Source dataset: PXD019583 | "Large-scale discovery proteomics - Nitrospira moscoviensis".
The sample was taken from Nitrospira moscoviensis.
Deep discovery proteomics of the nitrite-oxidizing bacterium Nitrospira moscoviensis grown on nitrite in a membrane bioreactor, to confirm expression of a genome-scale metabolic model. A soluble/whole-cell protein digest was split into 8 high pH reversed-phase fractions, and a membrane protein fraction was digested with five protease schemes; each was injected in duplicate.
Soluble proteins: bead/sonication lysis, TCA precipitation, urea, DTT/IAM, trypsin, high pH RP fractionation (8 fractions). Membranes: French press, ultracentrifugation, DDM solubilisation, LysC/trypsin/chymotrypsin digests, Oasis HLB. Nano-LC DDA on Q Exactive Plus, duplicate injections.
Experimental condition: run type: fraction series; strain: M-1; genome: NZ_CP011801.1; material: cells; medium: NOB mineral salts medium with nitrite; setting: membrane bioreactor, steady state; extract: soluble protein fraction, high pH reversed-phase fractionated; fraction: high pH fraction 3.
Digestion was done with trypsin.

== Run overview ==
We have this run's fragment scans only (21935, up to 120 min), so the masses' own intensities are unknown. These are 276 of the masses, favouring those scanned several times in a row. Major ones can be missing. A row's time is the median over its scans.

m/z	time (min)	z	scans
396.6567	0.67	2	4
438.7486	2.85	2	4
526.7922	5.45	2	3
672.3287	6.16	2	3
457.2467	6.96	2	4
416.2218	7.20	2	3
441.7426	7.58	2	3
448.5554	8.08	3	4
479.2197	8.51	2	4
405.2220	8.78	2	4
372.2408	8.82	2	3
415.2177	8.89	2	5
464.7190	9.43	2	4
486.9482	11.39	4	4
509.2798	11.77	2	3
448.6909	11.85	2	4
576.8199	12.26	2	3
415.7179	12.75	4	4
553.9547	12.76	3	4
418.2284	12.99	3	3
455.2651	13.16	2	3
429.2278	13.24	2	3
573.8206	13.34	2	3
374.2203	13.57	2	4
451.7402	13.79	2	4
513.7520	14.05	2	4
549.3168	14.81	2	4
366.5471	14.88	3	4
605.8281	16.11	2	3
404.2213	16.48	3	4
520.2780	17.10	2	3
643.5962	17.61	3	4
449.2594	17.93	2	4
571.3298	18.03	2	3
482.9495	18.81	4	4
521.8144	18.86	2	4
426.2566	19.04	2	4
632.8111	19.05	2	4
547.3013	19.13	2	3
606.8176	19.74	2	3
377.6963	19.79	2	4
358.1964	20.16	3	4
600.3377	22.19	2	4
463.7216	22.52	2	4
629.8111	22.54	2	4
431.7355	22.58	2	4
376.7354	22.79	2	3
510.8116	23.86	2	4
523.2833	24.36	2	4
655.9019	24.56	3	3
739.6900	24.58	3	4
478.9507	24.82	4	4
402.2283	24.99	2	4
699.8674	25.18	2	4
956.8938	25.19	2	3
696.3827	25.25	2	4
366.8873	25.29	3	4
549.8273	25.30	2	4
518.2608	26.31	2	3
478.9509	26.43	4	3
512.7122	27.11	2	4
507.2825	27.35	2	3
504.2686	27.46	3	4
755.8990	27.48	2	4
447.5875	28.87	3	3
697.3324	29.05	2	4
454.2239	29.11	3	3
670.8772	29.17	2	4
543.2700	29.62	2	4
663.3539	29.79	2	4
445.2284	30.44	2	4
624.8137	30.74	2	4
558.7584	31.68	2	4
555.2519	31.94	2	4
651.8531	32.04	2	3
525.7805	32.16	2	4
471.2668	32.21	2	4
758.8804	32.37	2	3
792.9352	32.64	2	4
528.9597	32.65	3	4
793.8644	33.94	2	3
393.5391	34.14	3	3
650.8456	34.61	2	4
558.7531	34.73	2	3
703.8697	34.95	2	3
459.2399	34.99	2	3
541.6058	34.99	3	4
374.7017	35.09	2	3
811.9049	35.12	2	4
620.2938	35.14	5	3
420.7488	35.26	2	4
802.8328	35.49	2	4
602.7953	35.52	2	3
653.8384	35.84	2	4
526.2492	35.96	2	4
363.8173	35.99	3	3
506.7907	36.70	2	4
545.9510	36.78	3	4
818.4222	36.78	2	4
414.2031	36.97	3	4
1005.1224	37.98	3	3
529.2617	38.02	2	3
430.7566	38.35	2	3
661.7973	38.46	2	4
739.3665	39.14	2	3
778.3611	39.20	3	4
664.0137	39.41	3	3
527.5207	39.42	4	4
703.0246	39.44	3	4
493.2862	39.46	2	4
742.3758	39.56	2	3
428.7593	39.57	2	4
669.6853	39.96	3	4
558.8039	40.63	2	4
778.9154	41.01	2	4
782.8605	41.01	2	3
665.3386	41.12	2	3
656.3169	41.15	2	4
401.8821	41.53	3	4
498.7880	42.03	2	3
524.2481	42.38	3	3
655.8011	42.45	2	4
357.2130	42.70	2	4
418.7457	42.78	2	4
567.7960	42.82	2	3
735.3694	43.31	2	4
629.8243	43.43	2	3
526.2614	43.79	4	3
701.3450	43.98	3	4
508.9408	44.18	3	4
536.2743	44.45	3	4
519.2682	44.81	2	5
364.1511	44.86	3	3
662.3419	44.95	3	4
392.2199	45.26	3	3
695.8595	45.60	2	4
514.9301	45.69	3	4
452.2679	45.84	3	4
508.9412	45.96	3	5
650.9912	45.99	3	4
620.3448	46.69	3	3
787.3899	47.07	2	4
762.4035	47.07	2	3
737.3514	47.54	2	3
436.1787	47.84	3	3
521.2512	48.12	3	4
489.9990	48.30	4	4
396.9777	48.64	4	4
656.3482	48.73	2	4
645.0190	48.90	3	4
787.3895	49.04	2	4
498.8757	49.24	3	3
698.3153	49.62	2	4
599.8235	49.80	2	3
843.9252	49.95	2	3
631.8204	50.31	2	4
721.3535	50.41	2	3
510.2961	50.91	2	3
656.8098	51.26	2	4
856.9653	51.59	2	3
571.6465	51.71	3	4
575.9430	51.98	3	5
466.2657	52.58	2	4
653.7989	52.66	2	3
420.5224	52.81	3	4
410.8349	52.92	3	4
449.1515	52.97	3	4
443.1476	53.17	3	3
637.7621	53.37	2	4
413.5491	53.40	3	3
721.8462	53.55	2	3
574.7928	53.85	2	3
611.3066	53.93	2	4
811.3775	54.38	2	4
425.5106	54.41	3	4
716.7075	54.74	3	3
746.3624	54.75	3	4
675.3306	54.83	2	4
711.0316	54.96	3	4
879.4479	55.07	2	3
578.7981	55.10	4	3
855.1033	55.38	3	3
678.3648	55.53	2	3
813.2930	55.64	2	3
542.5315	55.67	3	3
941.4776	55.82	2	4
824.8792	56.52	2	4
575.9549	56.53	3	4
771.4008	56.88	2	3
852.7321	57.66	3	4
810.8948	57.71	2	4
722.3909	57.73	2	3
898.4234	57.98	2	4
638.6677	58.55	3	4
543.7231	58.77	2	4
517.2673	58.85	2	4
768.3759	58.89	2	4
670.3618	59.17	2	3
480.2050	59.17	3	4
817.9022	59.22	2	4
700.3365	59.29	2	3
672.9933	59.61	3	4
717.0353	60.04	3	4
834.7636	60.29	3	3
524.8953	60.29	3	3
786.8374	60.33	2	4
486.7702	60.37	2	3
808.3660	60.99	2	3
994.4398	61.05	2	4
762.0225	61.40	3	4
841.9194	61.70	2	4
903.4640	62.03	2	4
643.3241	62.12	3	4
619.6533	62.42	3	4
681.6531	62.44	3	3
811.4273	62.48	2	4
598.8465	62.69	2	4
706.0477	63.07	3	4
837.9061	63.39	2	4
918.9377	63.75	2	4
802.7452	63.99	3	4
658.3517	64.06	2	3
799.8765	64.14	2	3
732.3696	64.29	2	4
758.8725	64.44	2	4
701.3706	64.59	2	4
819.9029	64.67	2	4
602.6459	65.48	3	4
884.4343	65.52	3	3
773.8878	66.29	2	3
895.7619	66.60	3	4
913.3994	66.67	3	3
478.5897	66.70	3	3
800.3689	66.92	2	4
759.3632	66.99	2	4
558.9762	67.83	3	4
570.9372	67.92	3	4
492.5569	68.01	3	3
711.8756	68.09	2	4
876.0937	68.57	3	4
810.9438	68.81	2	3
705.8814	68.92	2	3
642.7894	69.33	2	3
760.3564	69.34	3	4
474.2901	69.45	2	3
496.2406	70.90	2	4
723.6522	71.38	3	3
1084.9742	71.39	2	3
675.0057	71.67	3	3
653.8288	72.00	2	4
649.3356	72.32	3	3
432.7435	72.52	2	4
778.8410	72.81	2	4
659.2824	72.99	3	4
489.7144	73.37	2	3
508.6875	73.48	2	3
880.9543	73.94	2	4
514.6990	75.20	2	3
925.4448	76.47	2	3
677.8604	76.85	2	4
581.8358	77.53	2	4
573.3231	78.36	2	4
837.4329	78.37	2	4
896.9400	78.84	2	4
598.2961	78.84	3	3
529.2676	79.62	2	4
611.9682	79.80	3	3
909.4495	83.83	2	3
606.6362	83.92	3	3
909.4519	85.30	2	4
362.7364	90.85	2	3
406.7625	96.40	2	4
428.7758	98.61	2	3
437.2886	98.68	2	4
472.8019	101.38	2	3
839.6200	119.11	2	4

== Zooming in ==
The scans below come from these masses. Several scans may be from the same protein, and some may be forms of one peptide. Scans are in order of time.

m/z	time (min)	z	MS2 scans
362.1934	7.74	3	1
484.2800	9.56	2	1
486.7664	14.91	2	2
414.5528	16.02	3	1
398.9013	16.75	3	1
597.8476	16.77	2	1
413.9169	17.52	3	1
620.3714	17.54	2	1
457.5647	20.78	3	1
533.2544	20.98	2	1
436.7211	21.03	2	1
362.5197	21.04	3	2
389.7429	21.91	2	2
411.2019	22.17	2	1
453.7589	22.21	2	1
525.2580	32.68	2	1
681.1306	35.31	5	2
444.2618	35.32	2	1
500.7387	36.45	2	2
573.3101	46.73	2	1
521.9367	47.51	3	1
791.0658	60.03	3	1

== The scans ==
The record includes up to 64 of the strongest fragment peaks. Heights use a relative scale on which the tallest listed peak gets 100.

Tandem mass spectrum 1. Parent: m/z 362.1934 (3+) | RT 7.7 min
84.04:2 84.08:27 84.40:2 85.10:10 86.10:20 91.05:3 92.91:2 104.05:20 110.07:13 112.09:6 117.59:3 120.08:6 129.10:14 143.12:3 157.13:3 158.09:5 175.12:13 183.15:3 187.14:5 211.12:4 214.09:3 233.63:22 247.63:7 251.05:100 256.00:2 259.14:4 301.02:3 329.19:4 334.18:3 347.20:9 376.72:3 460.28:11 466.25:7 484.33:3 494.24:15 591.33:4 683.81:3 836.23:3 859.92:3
Sequence: AREHMLATR
Match confidence: 99%
Assignments:
175.12: y1
347.20: y3
460.28: y4
591.33: y5
494.24: b4
247.63: b4++
158.09: y1-NH3
259.14: y2-NH3
211.12: b2-NH3
329.19: a3
466.25: a4
84.04: imm(E-H2O)
86.10: imm(L/I)
104.05: imm(M)
110.07: imm(H)
112.09: imm(R-NH3)

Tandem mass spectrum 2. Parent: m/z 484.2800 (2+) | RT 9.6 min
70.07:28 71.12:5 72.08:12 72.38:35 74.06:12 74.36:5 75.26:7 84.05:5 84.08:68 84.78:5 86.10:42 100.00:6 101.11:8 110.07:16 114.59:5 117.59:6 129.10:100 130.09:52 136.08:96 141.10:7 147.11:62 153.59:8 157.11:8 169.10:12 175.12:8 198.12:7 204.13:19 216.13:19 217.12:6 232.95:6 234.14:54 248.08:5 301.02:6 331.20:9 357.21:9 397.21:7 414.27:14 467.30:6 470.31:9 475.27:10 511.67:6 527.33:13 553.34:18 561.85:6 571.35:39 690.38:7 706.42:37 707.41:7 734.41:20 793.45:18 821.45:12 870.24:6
Sequence: RIVTTYSK
Match confidence: 98%
Assignments:
147.11: y1
234.14: y2
397.21: y3
470.31: b4
571.35: b5
734.41: b6
821.45: b7
129.10: y1-H2O
130.09: y1-NH3
216.13: y2-H2O
217.12: y2-NH3
793.45: y7-H2O
553.34: b5-H2O
706.42: a6
475.27: parent-H2O++
72.08: imm(V)
74.06: imm(T)
84.08: imm(K-NH3)
86.10: imm(L/I)
101.11: imm(K)
136.08: imm(Y)

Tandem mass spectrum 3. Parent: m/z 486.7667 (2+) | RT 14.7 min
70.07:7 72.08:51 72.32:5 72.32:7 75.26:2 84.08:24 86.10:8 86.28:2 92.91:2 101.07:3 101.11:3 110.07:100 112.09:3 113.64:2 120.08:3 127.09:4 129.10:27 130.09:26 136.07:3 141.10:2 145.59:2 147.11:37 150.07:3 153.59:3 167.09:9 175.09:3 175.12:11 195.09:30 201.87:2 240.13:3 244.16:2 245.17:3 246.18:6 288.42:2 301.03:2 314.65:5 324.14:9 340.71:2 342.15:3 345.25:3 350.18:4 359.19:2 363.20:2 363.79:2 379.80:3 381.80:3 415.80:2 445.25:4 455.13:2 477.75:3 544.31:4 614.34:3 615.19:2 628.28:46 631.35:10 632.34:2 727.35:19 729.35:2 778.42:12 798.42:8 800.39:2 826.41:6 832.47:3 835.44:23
Sequence: AMRPGDVVK
Match confidence: 95%
Assignments:
147.11: y1
246.18: y2
345.25: y3
614.34: y6
359.19: b3
628.28: b6
314.65: b6++
727.35: b7
826.41: b8
129.10: y1-H2O
130.09: y1-NH3
175.09: a2
70.07: imm(P)
72.08: imm(V)
84.08: imm(K-NH3)
101.11: imm(K)
112.09: imm(R-NH3)
Further peaks fit a co-eluting peptide: HGFSVAQAR/2 at m/z 486.75, with y1 175.12, b2 195.09, b3 342.15, y4 445.25, y5 544.31, y6 631.35, y7 778.42, y8 835.44

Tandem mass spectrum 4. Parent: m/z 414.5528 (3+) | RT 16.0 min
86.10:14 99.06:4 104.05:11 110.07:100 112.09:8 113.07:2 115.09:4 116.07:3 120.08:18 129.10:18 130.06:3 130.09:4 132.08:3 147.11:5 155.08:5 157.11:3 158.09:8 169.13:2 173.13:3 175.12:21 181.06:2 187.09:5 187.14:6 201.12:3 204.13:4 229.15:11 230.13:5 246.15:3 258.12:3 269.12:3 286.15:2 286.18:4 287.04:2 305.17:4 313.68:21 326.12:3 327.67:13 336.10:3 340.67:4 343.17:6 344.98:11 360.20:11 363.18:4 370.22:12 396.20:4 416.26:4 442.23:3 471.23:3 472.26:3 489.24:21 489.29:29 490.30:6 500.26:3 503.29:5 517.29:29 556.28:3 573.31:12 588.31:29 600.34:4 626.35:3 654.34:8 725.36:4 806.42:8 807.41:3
Sequence: RVNFHVENAR
Match confidence: 99%
Assignments:
175.12: y1
246.15: y2
360.20: y3
489.24: y4
588.31: y5
725.36: y6
363.18: y6++
370.22: b3
517.29: b4
654.34: b5
327.67: b5++
157.11: y1-H2O
158.09: y1-NH3
343.17: y3-NH3
471.23: y4-H2O
286.15: y5-NH3++
120.08: b2-NH3++
500.26: b4-NH3
489.29: a4
626.35: a5
110.07: imm(H)
112.09: imm(R-NH3)

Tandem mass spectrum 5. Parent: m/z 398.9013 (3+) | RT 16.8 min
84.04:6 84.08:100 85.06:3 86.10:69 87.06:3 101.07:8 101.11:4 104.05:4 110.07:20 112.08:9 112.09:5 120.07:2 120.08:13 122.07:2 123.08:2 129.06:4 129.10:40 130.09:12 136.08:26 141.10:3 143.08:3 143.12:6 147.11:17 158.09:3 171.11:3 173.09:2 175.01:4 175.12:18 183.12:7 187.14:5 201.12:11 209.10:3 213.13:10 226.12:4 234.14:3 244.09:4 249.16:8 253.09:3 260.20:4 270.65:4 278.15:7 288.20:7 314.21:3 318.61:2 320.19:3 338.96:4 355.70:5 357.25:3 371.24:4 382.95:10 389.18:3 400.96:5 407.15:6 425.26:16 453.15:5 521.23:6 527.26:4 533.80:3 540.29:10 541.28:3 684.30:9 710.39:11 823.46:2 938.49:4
Sequence: KKDLGLDHIR
Match confidence: 99%
Assignments:
175.12: y1
288.20: y2
425.26: y3
213.13: y3++
540.29: y4
270.65: y4++
710.39: y6
355.70: y6++
823.46: y7
938.49: y8
533.80: y9++
129.10: b2++
158.09: y1-NH3
101.11: a1
84.08: imm(K-NH3)
86.10: imm(L/I)
110.07: imm(H)
112.09: imm(R-NH3)

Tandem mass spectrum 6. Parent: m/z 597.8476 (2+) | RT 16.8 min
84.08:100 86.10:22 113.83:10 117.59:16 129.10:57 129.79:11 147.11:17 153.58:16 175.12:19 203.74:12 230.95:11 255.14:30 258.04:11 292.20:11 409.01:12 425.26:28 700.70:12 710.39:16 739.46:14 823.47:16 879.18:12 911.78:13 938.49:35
The same neutral mass as scan 5, at another charge and at about the same time. The peaks in common include that scan's y1, y3, y6, y7 and y8.
Sequence: KKDLGLDHIR
Match confidence: 99%
Assignments:
175.12: y1
425.26: y3
710.39: y6
823.47: y7
938.49: y8
84.08: imm(K-NH3)
86.10: imm(L/I)

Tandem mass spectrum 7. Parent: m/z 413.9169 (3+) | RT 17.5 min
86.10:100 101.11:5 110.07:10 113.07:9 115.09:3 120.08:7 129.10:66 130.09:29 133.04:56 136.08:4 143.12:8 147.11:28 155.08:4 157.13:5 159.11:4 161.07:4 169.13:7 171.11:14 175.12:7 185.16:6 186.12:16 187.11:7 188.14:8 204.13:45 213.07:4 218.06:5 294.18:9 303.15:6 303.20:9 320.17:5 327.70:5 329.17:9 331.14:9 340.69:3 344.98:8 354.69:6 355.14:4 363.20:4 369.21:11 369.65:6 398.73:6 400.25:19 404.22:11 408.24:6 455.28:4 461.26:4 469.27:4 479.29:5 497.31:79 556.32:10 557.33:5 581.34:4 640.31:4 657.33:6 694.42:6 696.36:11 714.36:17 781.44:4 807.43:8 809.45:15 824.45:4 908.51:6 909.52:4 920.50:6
Sequence: KDERPVVLVGK
Match confidence: 99%
Assignments:
147.11: y1
204.13: y2
303.20: y3
556.32: y10++
363.20: b6++
824.45: b7
469.27: b8++
129.10: y1-H2O
130.09: y1-NH3
186.12: y2-H2O
187.11: y2-NH3
354.69: b6-NH3++
807.43: b7-NH3
404.22: b7-NH3++
920.50: b8-NH3
101.11: a1
408.24: parent-NH3+++
86.10: imm(L/I)

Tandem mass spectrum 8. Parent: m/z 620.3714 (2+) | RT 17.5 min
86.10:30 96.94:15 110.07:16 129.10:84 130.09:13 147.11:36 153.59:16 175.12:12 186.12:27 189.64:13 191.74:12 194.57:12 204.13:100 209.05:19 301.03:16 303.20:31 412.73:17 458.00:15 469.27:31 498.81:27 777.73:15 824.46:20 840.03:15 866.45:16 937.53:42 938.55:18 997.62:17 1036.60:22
The same neutral mass as scan 7, in a different charge state and at about the same time. Shared peaks include that scan's b7, b8++, y1, y2 and y3.
Sequence: KDERPVVLVGK
Match confidence: 99%
Assignments:
147.11: y1
204.13: y2
303.20: y3
498.81: y9++
824.46: b7
412.73: b7++
937.53: b8
469.27: b8++
1036.60: b9
129.10: y1-H2O
130.09: y1-NH3
186.12: y2-H2O
86.10: imm(L/I)

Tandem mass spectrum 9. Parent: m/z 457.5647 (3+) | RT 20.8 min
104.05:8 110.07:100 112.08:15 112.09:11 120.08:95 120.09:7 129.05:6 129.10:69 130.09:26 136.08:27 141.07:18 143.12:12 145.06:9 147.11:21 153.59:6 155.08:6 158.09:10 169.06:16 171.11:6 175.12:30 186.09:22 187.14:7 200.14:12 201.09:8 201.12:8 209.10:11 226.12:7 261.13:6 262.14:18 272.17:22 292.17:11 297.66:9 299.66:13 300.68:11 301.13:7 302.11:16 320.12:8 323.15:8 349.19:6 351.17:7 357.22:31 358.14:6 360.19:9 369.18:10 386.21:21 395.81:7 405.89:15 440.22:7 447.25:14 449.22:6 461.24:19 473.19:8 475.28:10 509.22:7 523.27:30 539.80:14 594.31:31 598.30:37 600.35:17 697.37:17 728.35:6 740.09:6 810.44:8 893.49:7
Sequence: ANEVM[Oxidation]LVHTQGR
Match confidence: 99%
Assignments:
175.12: y1
360.19: y3
461.24: y4
598.30: y5
299.66: y5++
697.37: y6
349.19: y6++
810.44: y7
186.09: b2
893.49: y8-CH4SO
169.06: b2-NH3
158.09: a2
104.05: imm(M)
110.07: imm(H)
112.09: imm(R-NH3)

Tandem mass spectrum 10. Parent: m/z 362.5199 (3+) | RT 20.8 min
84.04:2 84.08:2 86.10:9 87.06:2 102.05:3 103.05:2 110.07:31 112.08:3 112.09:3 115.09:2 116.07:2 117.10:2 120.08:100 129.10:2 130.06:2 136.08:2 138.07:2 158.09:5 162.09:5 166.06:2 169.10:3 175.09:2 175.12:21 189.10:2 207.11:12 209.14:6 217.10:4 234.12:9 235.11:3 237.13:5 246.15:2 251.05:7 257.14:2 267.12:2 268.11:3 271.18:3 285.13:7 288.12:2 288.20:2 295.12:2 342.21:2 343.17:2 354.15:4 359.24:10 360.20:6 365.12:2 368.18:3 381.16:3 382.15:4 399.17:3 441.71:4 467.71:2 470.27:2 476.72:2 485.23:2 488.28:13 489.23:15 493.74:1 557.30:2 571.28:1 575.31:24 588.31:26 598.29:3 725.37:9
Relative to scan 4, this peptide measures about 156.10 Da lighter. Shared peaks include scan 4's y1, y2, y3, y5 and y6.
Sequence: VNFHVENAR
Match confidence: 99%
Assignments:
175.12: y1
246.15: y2
360.20: y3
588.31: y5
725.37: y6
493.74: y8++
158.09: y1-NH3
343.17: y3-NH3
571.28: y5-NH3
485.23: y8-NH3++
209.14: int(HV-CO)
237.13: int(HV)
257.14: int(FH-CO)
285.13: int(FH)
399.17: int(NFH)
84.04: imm(E-H2O)
87.06: imm(N)
102.05: imm(E)
110.07: imm(H)
112.09: imm(R-NH3)
120.08: imm(F)

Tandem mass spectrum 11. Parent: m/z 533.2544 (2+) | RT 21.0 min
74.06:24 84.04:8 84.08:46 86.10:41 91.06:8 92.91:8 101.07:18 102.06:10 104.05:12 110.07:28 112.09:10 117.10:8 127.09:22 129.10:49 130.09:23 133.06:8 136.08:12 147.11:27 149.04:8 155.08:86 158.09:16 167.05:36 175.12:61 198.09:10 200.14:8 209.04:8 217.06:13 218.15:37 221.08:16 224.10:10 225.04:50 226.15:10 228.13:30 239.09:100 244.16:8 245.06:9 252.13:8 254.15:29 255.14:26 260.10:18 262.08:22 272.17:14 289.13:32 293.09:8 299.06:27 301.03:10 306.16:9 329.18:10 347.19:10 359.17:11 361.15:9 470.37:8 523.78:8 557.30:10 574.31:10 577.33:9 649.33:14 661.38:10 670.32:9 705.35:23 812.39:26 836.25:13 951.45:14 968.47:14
Sequence: M[Oxidation]NVMQVEAK
Match confidence: 99%
Assignments:
147.11: y1
218.15: y2
347.19: y3
574.31: y5
705.35: y6
262.08: b2
361.15: b3
129.10: y1-H2O
130.09: y1-NH3
200.14: y2-H2O
329.18: y3-H2O
557.30: y5-NH3
198.09: b2-CH4SO
245.06: b2-NH3
84.04: imm(E-H2O)
84.08: imm(K-NH3)
101.07: imm(Q)
102.06: imm(E)
104.05: imm(M)

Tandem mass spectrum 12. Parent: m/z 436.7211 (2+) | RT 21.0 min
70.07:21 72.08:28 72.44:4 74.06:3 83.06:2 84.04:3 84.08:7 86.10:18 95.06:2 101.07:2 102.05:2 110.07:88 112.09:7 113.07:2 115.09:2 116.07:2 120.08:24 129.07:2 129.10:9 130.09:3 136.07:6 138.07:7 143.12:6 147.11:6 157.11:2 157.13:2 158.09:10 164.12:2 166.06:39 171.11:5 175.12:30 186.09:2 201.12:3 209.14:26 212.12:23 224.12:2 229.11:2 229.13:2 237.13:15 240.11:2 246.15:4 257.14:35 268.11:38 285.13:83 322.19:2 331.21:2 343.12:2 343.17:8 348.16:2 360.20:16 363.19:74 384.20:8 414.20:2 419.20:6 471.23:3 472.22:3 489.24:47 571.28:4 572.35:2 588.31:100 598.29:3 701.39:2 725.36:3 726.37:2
Compared with scan 10, the neutral mass is about 213.11 Da lighter. The peaks in common include that scan's y1, y2, y3, y5 and y6.
Sequence: FHVENAR
Match confidence: 99%
Assignments:
175.12: y1
246.15: y2
360.20: y3
489.24: y4
588.31: y5
725.36: y6
363.19: y6++
285.13: b2
384.20: b3
157.11: y1-H2O
158.09: y1-NH3
229.13: y2-NH3
343.17: y3-NH3
471.23: y4-H2O
472.22: y4-NH3
571.28: y5-NH3
257.14: a2
186.09: int(NA)
201.12: int(VE-CO)
209.14: int(HV-CO)
229.11: int(VE)
237.13: int(HV)
72.08: imm(V)
84.04: imm(E-H2O)
102.05: imm(E)
110.07: imm(H)
112.09: imm(R-NH3)
120.08: imm(F)

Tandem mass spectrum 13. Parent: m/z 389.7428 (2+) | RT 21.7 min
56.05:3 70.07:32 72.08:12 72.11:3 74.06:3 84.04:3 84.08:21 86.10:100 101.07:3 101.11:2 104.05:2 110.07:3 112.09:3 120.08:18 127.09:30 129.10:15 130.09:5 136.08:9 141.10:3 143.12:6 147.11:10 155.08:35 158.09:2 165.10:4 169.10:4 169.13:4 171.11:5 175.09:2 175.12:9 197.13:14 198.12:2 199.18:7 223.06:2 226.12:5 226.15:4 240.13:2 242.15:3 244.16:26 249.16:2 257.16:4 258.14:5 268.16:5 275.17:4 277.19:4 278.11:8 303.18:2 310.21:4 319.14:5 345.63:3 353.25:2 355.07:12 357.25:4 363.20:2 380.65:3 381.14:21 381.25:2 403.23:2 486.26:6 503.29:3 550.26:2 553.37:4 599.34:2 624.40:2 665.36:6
Sequence: GPAPVIPK
Match confidence: 98%
Assignments:
147.11: y1
244.16: y2
357.25: y3
553.37: y5
277.19: y5++
624.40: y6
155.08: b2
226.12: b3
129.10: y1-H2O
130.09: y1-NH3
226.15: y2-H2O
127.09: a2
198.12: a3
141.10: int(PA-CO)
169.10: int(PA)
169.13: int(PV-CO)
197.13: int(PV)
268.16: int(APV)
310.21: int(PVI)
381.25: int(APVI)
70.07: imm(P)
72.08: imm(V)
84.08: imm(K-NH3)
86.10: imm(L/I)
101.11: imm(K)

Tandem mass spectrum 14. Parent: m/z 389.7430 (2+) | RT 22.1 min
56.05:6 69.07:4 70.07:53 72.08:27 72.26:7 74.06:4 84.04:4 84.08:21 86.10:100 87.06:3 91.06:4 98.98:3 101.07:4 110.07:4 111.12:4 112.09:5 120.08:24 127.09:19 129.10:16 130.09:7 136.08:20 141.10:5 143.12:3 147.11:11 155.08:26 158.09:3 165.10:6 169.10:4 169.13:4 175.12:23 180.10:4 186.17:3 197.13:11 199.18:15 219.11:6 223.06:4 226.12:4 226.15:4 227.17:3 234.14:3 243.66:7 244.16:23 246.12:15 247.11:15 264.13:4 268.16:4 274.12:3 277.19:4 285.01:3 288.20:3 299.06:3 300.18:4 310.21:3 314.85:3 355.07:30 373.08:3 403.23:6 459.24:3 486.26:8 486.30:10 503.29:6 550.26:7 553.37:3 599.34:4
The same precursor as scan 13 and at about the same time. Recurring here: that scan's b2, b3, y1, y2, y5 and y5++.
Sequence: GPAPVIPK
Match confidence: 90%
Assignments:
147.11: y1
244.16: y2
553.37: y5
277.19: y5++
155.08: b2
226.12: b3
129.10: y1-H2O
130.09: y1-NH3
226.15: y2-H2O
127.09: a2
141.10: int(PA-CO)
169.10: int(PA)
169.13: int(PV-CO)
197.13: int(PV)
268.16: int(APV)
310.21: int(PVI)
70.07: imm(P)
72.08: imm(V)
84.08: imm(K-NH3)
86.10: imm(L/I)

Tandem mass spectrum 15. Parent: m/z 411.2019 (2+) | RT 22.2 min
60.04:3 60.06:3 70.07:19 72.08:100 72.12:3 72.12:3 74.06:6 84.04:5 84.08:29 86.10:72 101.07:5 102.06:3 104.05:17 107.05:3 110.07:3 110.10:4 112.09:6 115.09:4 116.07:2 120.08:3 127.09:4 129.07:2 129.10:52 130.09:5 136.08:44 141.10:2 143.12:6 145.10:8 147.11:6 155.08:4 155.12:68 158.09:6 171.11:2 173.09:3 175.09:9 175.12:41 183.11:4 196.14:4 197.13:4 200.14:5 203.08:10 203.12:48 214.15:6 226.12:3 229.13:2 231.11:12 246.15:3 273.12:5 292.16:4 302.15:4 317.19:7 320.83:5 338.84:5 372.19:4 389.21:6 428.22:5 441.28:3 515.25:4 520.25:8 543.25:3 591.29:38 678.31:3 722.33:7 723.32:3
Sequence: VMAMVDR
Match confidence: 99%
Assignments:
175.12: y1
389.21: y3
520.25: y4
591.29: y5
722.33: y6
231.11: b2
302.15: b3
158.09: y1-NH3
273.12: y2-NH3
372.19: y3-NH3
203.12: a2
72.08: imm(V)
104.05: imm(M)
112.09: imm(R-NH3)

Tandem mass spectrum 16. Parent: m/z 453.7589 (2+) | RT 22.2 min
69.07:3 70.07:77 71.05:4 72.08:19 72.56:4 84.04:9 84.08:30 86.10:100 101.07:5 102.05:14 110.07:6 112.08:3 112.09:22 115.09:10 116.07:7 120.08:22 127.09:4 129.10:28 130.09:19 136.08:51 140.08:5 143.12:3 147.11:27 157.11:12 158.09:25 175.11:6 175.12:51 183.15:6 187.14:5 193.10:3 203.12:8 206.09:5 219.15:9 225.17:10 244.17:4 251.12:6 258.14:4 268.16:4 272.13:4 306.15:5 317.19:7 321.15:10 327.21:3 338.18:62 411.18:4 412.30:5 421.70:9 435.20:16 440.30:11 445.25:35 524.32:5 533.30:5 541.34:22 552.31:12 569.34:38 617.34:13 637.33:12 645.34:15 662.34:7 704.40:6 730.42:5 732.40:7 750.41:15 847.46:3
Sequence: RLGIEYR
Match confidence: 99%
Assignments:
175.12: y1
338.18: y2
637.33: y5
750.41: y6
327.21: b3
440.30: b4
569.34: b5
732.40: b6
157.11: y1-H2O
158.09: y1-NH3
321.15: y2-NH3
552.31: b5-NH3
412.30: a4
541.34: a5
704.40: a6
445.25: parent-NH3++
84.04: imm(E-H2O)
86.10: imm(L/I)
102.05: imm(E)
112.09: imm(R-NH3)
136.08: imm(Y)

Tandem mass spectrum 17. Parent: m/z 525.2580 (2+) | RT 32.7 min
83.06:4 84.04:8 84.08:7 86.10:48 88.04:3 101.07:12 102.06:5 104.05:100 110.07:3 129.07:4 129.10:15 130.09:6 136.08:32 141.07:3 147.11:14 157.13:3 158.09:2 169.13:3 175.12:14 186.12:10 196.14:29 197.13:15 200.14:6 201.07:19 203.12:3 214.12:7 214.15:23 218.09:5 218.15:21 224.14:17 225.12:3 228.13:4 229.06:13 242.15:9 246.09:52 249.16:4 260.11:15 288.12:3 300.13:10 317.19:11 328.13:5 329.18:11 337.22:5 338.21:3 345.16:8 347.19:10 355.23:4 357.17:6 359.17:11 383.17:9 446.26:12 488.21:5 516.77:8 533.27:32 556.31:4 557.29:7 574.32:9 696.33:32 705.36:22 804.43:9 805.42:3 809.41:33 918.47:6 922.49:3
Against scan 11, this peptide measures about 15.99 Da lighter. The peaks in common include that scan's y1, y2, y3, y5 and y6. Shifted by that mass: that scan's b2 to 246.09, b3 to 345.16.
Sequence: MNVMQVEAK
Match confidence: 99%
Assignments:
147.11: y1
218.15: y2
347.19: y3
446.26: y4
574.32: y5
705.36: y6
804.43: y7
918.47: y8
246.09: b2
345.16: b3
129.10: y1-H2O
130.09: y1-NH3
200.14: y2-H2O
329.18: y3-H2O
556.31: y5-H2O
557.29: y5-NH3
229.06: b2-NH3
328.13: b3-NH3
218.09: a2
357.17: int(QVE)
359.17: int(VMQ)
488.21: int(MQVE)
84.04: imm(E-H2O)
84.08: imm(K-NH3)
101.07: imm(Q)
102.06: imm(E)
104.05: imm(M)
Further peaks fit a co-eluting peptide: QLLYSEAAR/2 at m/z 525.78, with y1 175.12, b2 242.15, y3 317.19, b3 355.23, y5 533.27, y6 696.33, y7 809.41

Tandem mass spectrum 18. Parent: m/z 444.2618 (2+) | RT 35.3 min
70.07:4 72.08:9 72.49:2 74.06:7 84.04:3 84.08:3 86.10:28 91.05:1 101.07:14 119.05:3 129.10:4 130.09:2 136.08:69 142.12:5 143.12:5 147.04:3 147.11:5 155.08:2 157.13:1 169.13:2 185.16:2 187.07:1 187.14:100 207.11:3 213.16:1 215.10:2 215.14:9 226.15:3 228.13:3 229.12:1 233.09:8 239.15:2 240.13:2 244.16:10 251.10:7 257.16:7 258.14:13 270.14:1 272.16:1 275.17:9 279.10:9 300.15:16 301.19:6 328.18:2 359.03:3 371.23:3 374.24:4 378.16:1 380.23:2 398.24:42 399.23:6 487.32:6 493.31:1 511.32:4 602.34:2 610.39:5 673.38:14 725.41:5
Sequence: TIADLVQK
Match confidence: 99%
Assignments:
147.11: y1
275.17: y2
374.24: y3
487.32: y4
244.16: y4++
602.34: y5
673.38: y6
215.14: b2
129.10: y1-H2O
130.09: y1-NH3
257.16: y2-H2O
258.14: y2-NH3
74.06: a1
187.14: a2
185.16: int(LV-CO)
187.07: int(AD)
213.16: int(LV)
228.13: int(VQ)
229.12: int(DL)
300.15: int(IAD)
328.18: int(DLV)
72.08: imm(V)
84.04: imm(Q-NH3)
84.08: imm(K-NH3)
86.10: imm(L/I)
101.07: imm(Q)
Further peaks fit a co-eluting peptide: YDVIPGPK/2 at m/z 444.74, with b2 279.10, y3 301.19, b3 378.16, y4 398.24, y5 511.32, y6 610.39, y7 725.41

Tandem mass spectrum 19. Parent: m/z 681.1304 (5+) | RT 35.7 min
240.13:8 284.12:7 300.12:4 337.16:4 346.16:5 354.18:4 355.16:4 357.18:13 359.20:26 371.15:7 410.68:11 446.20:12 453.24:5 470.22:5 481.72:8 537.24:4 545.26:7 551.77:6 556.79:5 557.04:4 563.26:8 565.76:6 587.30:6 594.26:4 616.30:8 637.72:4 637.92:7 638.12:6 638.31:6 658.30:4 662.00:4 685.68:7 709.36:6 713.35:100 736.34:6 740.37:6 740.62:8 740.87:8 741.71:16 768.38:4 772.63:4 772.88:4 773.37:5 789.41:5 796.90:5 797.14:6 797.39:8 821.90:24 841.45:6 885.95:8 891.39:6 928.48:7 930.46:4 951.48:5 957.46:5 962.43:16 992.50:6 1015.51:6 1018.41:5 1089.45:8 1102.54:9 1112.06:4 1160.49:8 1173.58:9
Sequence: ESPEGAAHQEAAPAAGGVKPSDAVASSSKPAADSPR at M+1
Match confidence: 90%
Assignments:
359.20: y3
545.26: y5
616.30: y6
713.35: y7
357.18: y7++
841.45: y8
928.48: y9
1015.51: y10
1102.54: y11
551.77: y11++
1173.58: y12
587.30: y12++
773.37: y16++
821.90: y17++
885.95: y18++
992.50: y21++
662.00: y21+++
685.68: y22+++
709.36: y23+++
1112.06: y24++
741.71: y24+++
637.72: y34^5
1018.41: b10-H2O
1089.45: b11-H2O
1160.49: b12-H2O
240.13: int(AAP)
284.12: int(PEG)
300.12: int(PSD)
337.16: int(AHQ)
354.18: int(PAAGG)
355.16: int(PEGA)
371.15: int(SPEG)
453.24: int(PAAGGV)
470.22: int(PSDAV)
563.26: int(PEGAAH)
637.92: y34^5 isotope
638.12: y34^5 2nd isotope
638.31: y34^5 3rd isotope

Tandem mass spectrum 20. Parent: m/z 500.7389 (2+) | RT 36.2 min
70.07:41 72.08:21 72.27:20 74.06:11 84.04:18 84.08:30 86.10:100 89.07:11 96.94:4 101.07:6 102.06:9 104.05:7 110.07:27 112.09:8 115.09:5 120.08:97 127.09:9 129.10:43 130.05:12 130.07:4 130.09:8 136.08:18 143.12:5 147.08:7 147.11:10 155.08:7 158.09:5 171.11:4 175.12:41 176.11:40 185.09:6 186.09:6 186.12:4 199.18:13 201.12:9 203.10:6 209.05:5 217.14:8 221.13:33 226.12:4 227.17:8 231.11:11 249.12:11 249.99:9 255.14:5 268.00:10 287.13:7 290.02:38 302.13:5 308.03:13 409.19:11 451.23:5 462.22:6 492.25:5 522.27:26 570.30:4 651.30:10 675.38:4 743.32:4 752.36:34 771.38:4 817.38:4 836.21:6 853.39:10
Sequence: FTTEAFER
Match confidence: 99%
Assignments:
175.12: y1
451.23: y3
522.27: y4
651.30: y5
752.36: y6
853.39: y7
249.12: b2
158.09: y1-NH3
287.13: y2-NH3
231.11: b2-H2O
221.13: a2
302.13: int(TEA)
74.06: imm(T)
84.04: imm(E-H2O)
102.06: imm(E)
112.09: imm(R-NH3)
120.08: imm(F)

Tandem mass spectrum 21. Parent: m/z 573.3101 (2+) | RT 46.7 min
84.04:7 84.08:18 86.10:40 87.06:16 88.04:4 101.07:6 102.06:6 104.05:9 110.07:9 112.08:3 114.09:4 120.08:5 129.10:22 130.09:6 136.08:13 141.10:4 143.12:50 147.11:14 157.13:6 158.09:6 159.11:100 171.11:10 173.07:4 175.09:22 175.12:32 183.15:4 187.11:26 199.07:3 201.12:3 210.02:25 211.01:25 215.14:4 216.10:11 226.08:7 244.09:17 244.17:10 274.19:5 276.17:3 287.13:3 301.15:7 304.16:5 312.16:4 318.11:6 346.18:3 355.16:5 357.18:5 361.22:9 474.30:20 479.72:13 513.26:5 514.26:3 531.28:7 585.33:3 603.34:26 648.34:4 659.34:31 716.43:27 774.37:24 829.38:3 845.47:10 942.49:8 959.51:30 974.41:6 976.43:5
Sequence: SVNELELSVR
Match confidence: 99%
Assignments:
175.12: y1
274.19: y2
361.22: y3
474.30: y4
603.34: y5
716.43: y6
845.47: y7
959.51: y8
187.11: b2
301.15: b3
158.09: y1-NH3
585.33: y5-H2O
942.49: y8-NH3
159.11: a2
201.12: int(LS)
216.10: int(NE-CO)
226.08: int(NE-H2O)
244.09: int(NE)
357.18: int(NEL)
84.04: imm(E-H2O)
86.10: imm(L/I)
87.06: imm(N)
102.06: imm(E)

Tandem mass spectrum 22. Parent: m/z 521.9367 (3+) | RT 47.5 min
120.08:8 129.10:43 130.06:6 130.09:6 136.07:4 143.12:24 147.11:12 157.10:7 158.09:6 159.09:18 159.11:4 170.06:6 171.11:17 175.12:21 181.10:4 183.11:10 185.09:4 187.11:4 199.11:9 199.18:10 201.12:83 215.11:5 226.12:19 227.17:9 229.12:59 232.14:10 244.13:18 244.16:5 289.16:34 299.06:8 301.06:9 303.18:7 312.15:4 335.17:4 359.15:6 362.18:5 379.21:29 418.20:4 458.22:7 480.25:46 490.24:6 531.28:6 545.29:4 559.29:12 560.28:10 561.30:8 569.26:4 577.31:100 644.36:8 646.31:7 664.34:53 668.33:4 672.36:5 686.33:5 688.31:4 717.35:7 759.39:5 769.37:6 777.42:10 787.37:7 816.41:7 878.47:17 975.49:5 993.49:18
Sequence: VEVDKDTLSPTFGR
Match confidence: 99%
Assignments:
175.12: y1
232.14: y2
379.21: y3
480.25: y4
577.31: y5
289.16: y5++
664.34: y6
777.42: y7
878.47: y8
993.49: y9
561.30: y10++
229.12: b2
686.33: b6
787.37: b7
158.09: y1-NH3
215.11: y2-NH3
362.18: y3-NH3
560.28: y5-NH3
975.49: y9-H2O
769.37: b7-H2O
201.12: a2
157.10: int(SP-CO)
171.11: int(PT-CO)
181.10: int(PT-H2O)
185.09: int(SP)
199.11: int(PT)
244.13: int(DK)
359.15: int(DKD)
120.08: imm(F)

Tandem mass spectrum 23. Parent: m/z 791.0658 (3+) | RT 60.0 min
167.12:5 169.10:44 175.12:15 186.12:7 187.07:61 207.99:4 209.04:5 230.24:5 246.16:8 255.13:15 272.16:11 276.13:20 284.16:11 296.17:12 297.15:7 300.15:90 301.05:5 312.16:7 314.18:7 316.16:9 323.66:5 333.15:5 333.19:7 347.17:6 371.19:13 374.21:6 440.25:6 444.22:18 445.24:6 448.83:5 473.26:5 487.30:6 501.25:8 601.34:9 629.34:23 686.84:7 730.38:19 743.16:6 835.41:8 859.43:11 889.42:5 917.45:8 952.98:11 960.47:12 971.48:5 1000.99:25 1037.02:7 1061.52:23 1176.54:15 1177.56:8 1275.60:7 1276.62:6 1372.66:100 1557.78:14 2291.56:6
Sequence: DALAPAFQGKPVDTTEENLQAR
Match confidence: 99%
Assignments:
175.12: y1
246.16: y2
374.21: y3
487.30: y4
601.34: y5
730.38: y6
859.43: y7
960.47: y8
1061.52: y9
1176.54: y10
1275.60: y11
1372.66: y12
686.84: y12++
1557.78: y14
1000.99: y18++
187.07: b2
300.15: b3
371.19: b4
272.16: a3
169.10: int(AP)
186.12: int(GK)
276.13: int(FQ)
312.16: int(PVD)
314.18: int(QGK)
316.16: int(PAF)
333.15: int(FQG)
347.17: int(AFQ)
440.25: int(KPVD)
444.22: int(PAFQ)
501.25: int(PAFQG)
629.34: int(PAFQGK)

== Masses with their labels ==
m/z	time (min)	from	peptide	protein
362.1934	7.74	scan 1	AREHMLATR	nadE
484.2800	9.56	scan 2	RIVTTYSK	nadE
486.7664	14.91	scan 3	AMRPGDVVK	pepA
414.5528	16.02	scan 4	RVNFHVENAR	rpoA
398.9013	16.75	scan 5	KKDLGLDHIR	pepA
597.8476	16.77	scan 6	KKDLGLDHIR	pepA
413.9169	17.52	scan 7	KDERPVVLVGK	pepA
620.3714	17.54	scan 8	KDERPVVLVGK	pepA
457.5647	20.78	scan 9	ANEVM[Oxidation]LVHTQGR	pepA
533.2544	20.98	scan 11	M[Oxidation]NVMQVEAK	pepA
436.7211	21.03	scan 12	FHVENAR	rpoA
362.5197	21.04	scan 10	VNFHVENAR	rpoA
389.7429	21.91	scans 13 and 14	GPAPVIPK	nadE
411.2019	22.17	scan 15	VMAMVDR	nadE
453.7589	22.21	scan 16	RLGIEYR	nadE
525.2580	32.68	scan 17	MNVMQVEAK	pepA
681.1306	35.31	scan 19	ESPEGAAHQEAAPAAGGVKPSDAVASSSKPAADSPR at M+1	Cytoskeleton protein RodZ-like C-terminal domain-containing protein (A0A0K2GGV8)
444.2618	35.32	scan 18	TIADLVQK	rpoA
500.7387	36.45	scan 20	FTTEAFER	rpoA
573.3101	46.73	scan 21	SVNELELSVR	rpoA
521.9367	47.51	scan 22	VEVDKDTLSPTFGR	rpoA
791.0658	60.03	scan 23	DALAPAFQGKPVDTTEENLQAR	nadE

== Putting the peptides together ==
- Scans 1, 2, 13, 14, 15, 16 and 23: 6 peptides of Glutamine-dependent NAD(+) synthetase (nadE, A0A0K2G9R3). These scans cover residues 120-127, 199-207, 385-391, 404-425, 488-495 and 552-558 of its 590 residues.
- Scans 3, 5, 6, 7, 8, 9, 11 and 17: 5 peptides of Probable cytosol aminopeptidase (pepA, A0A0K2G6Y2). These scans cover residues 1-9, 60-71, 85-94, 260-270 and 331-339 of its 502 residues.
- Scans 4, 10, 12, 18, 20, 21 and 22: 7 peptides of DNA-directed RNA polymerase subunit alpha (rpoA, A0A0K2G9L2). These scans cover residues 14-35, 180-189, 258-267 and 279-286 of its 332 residues.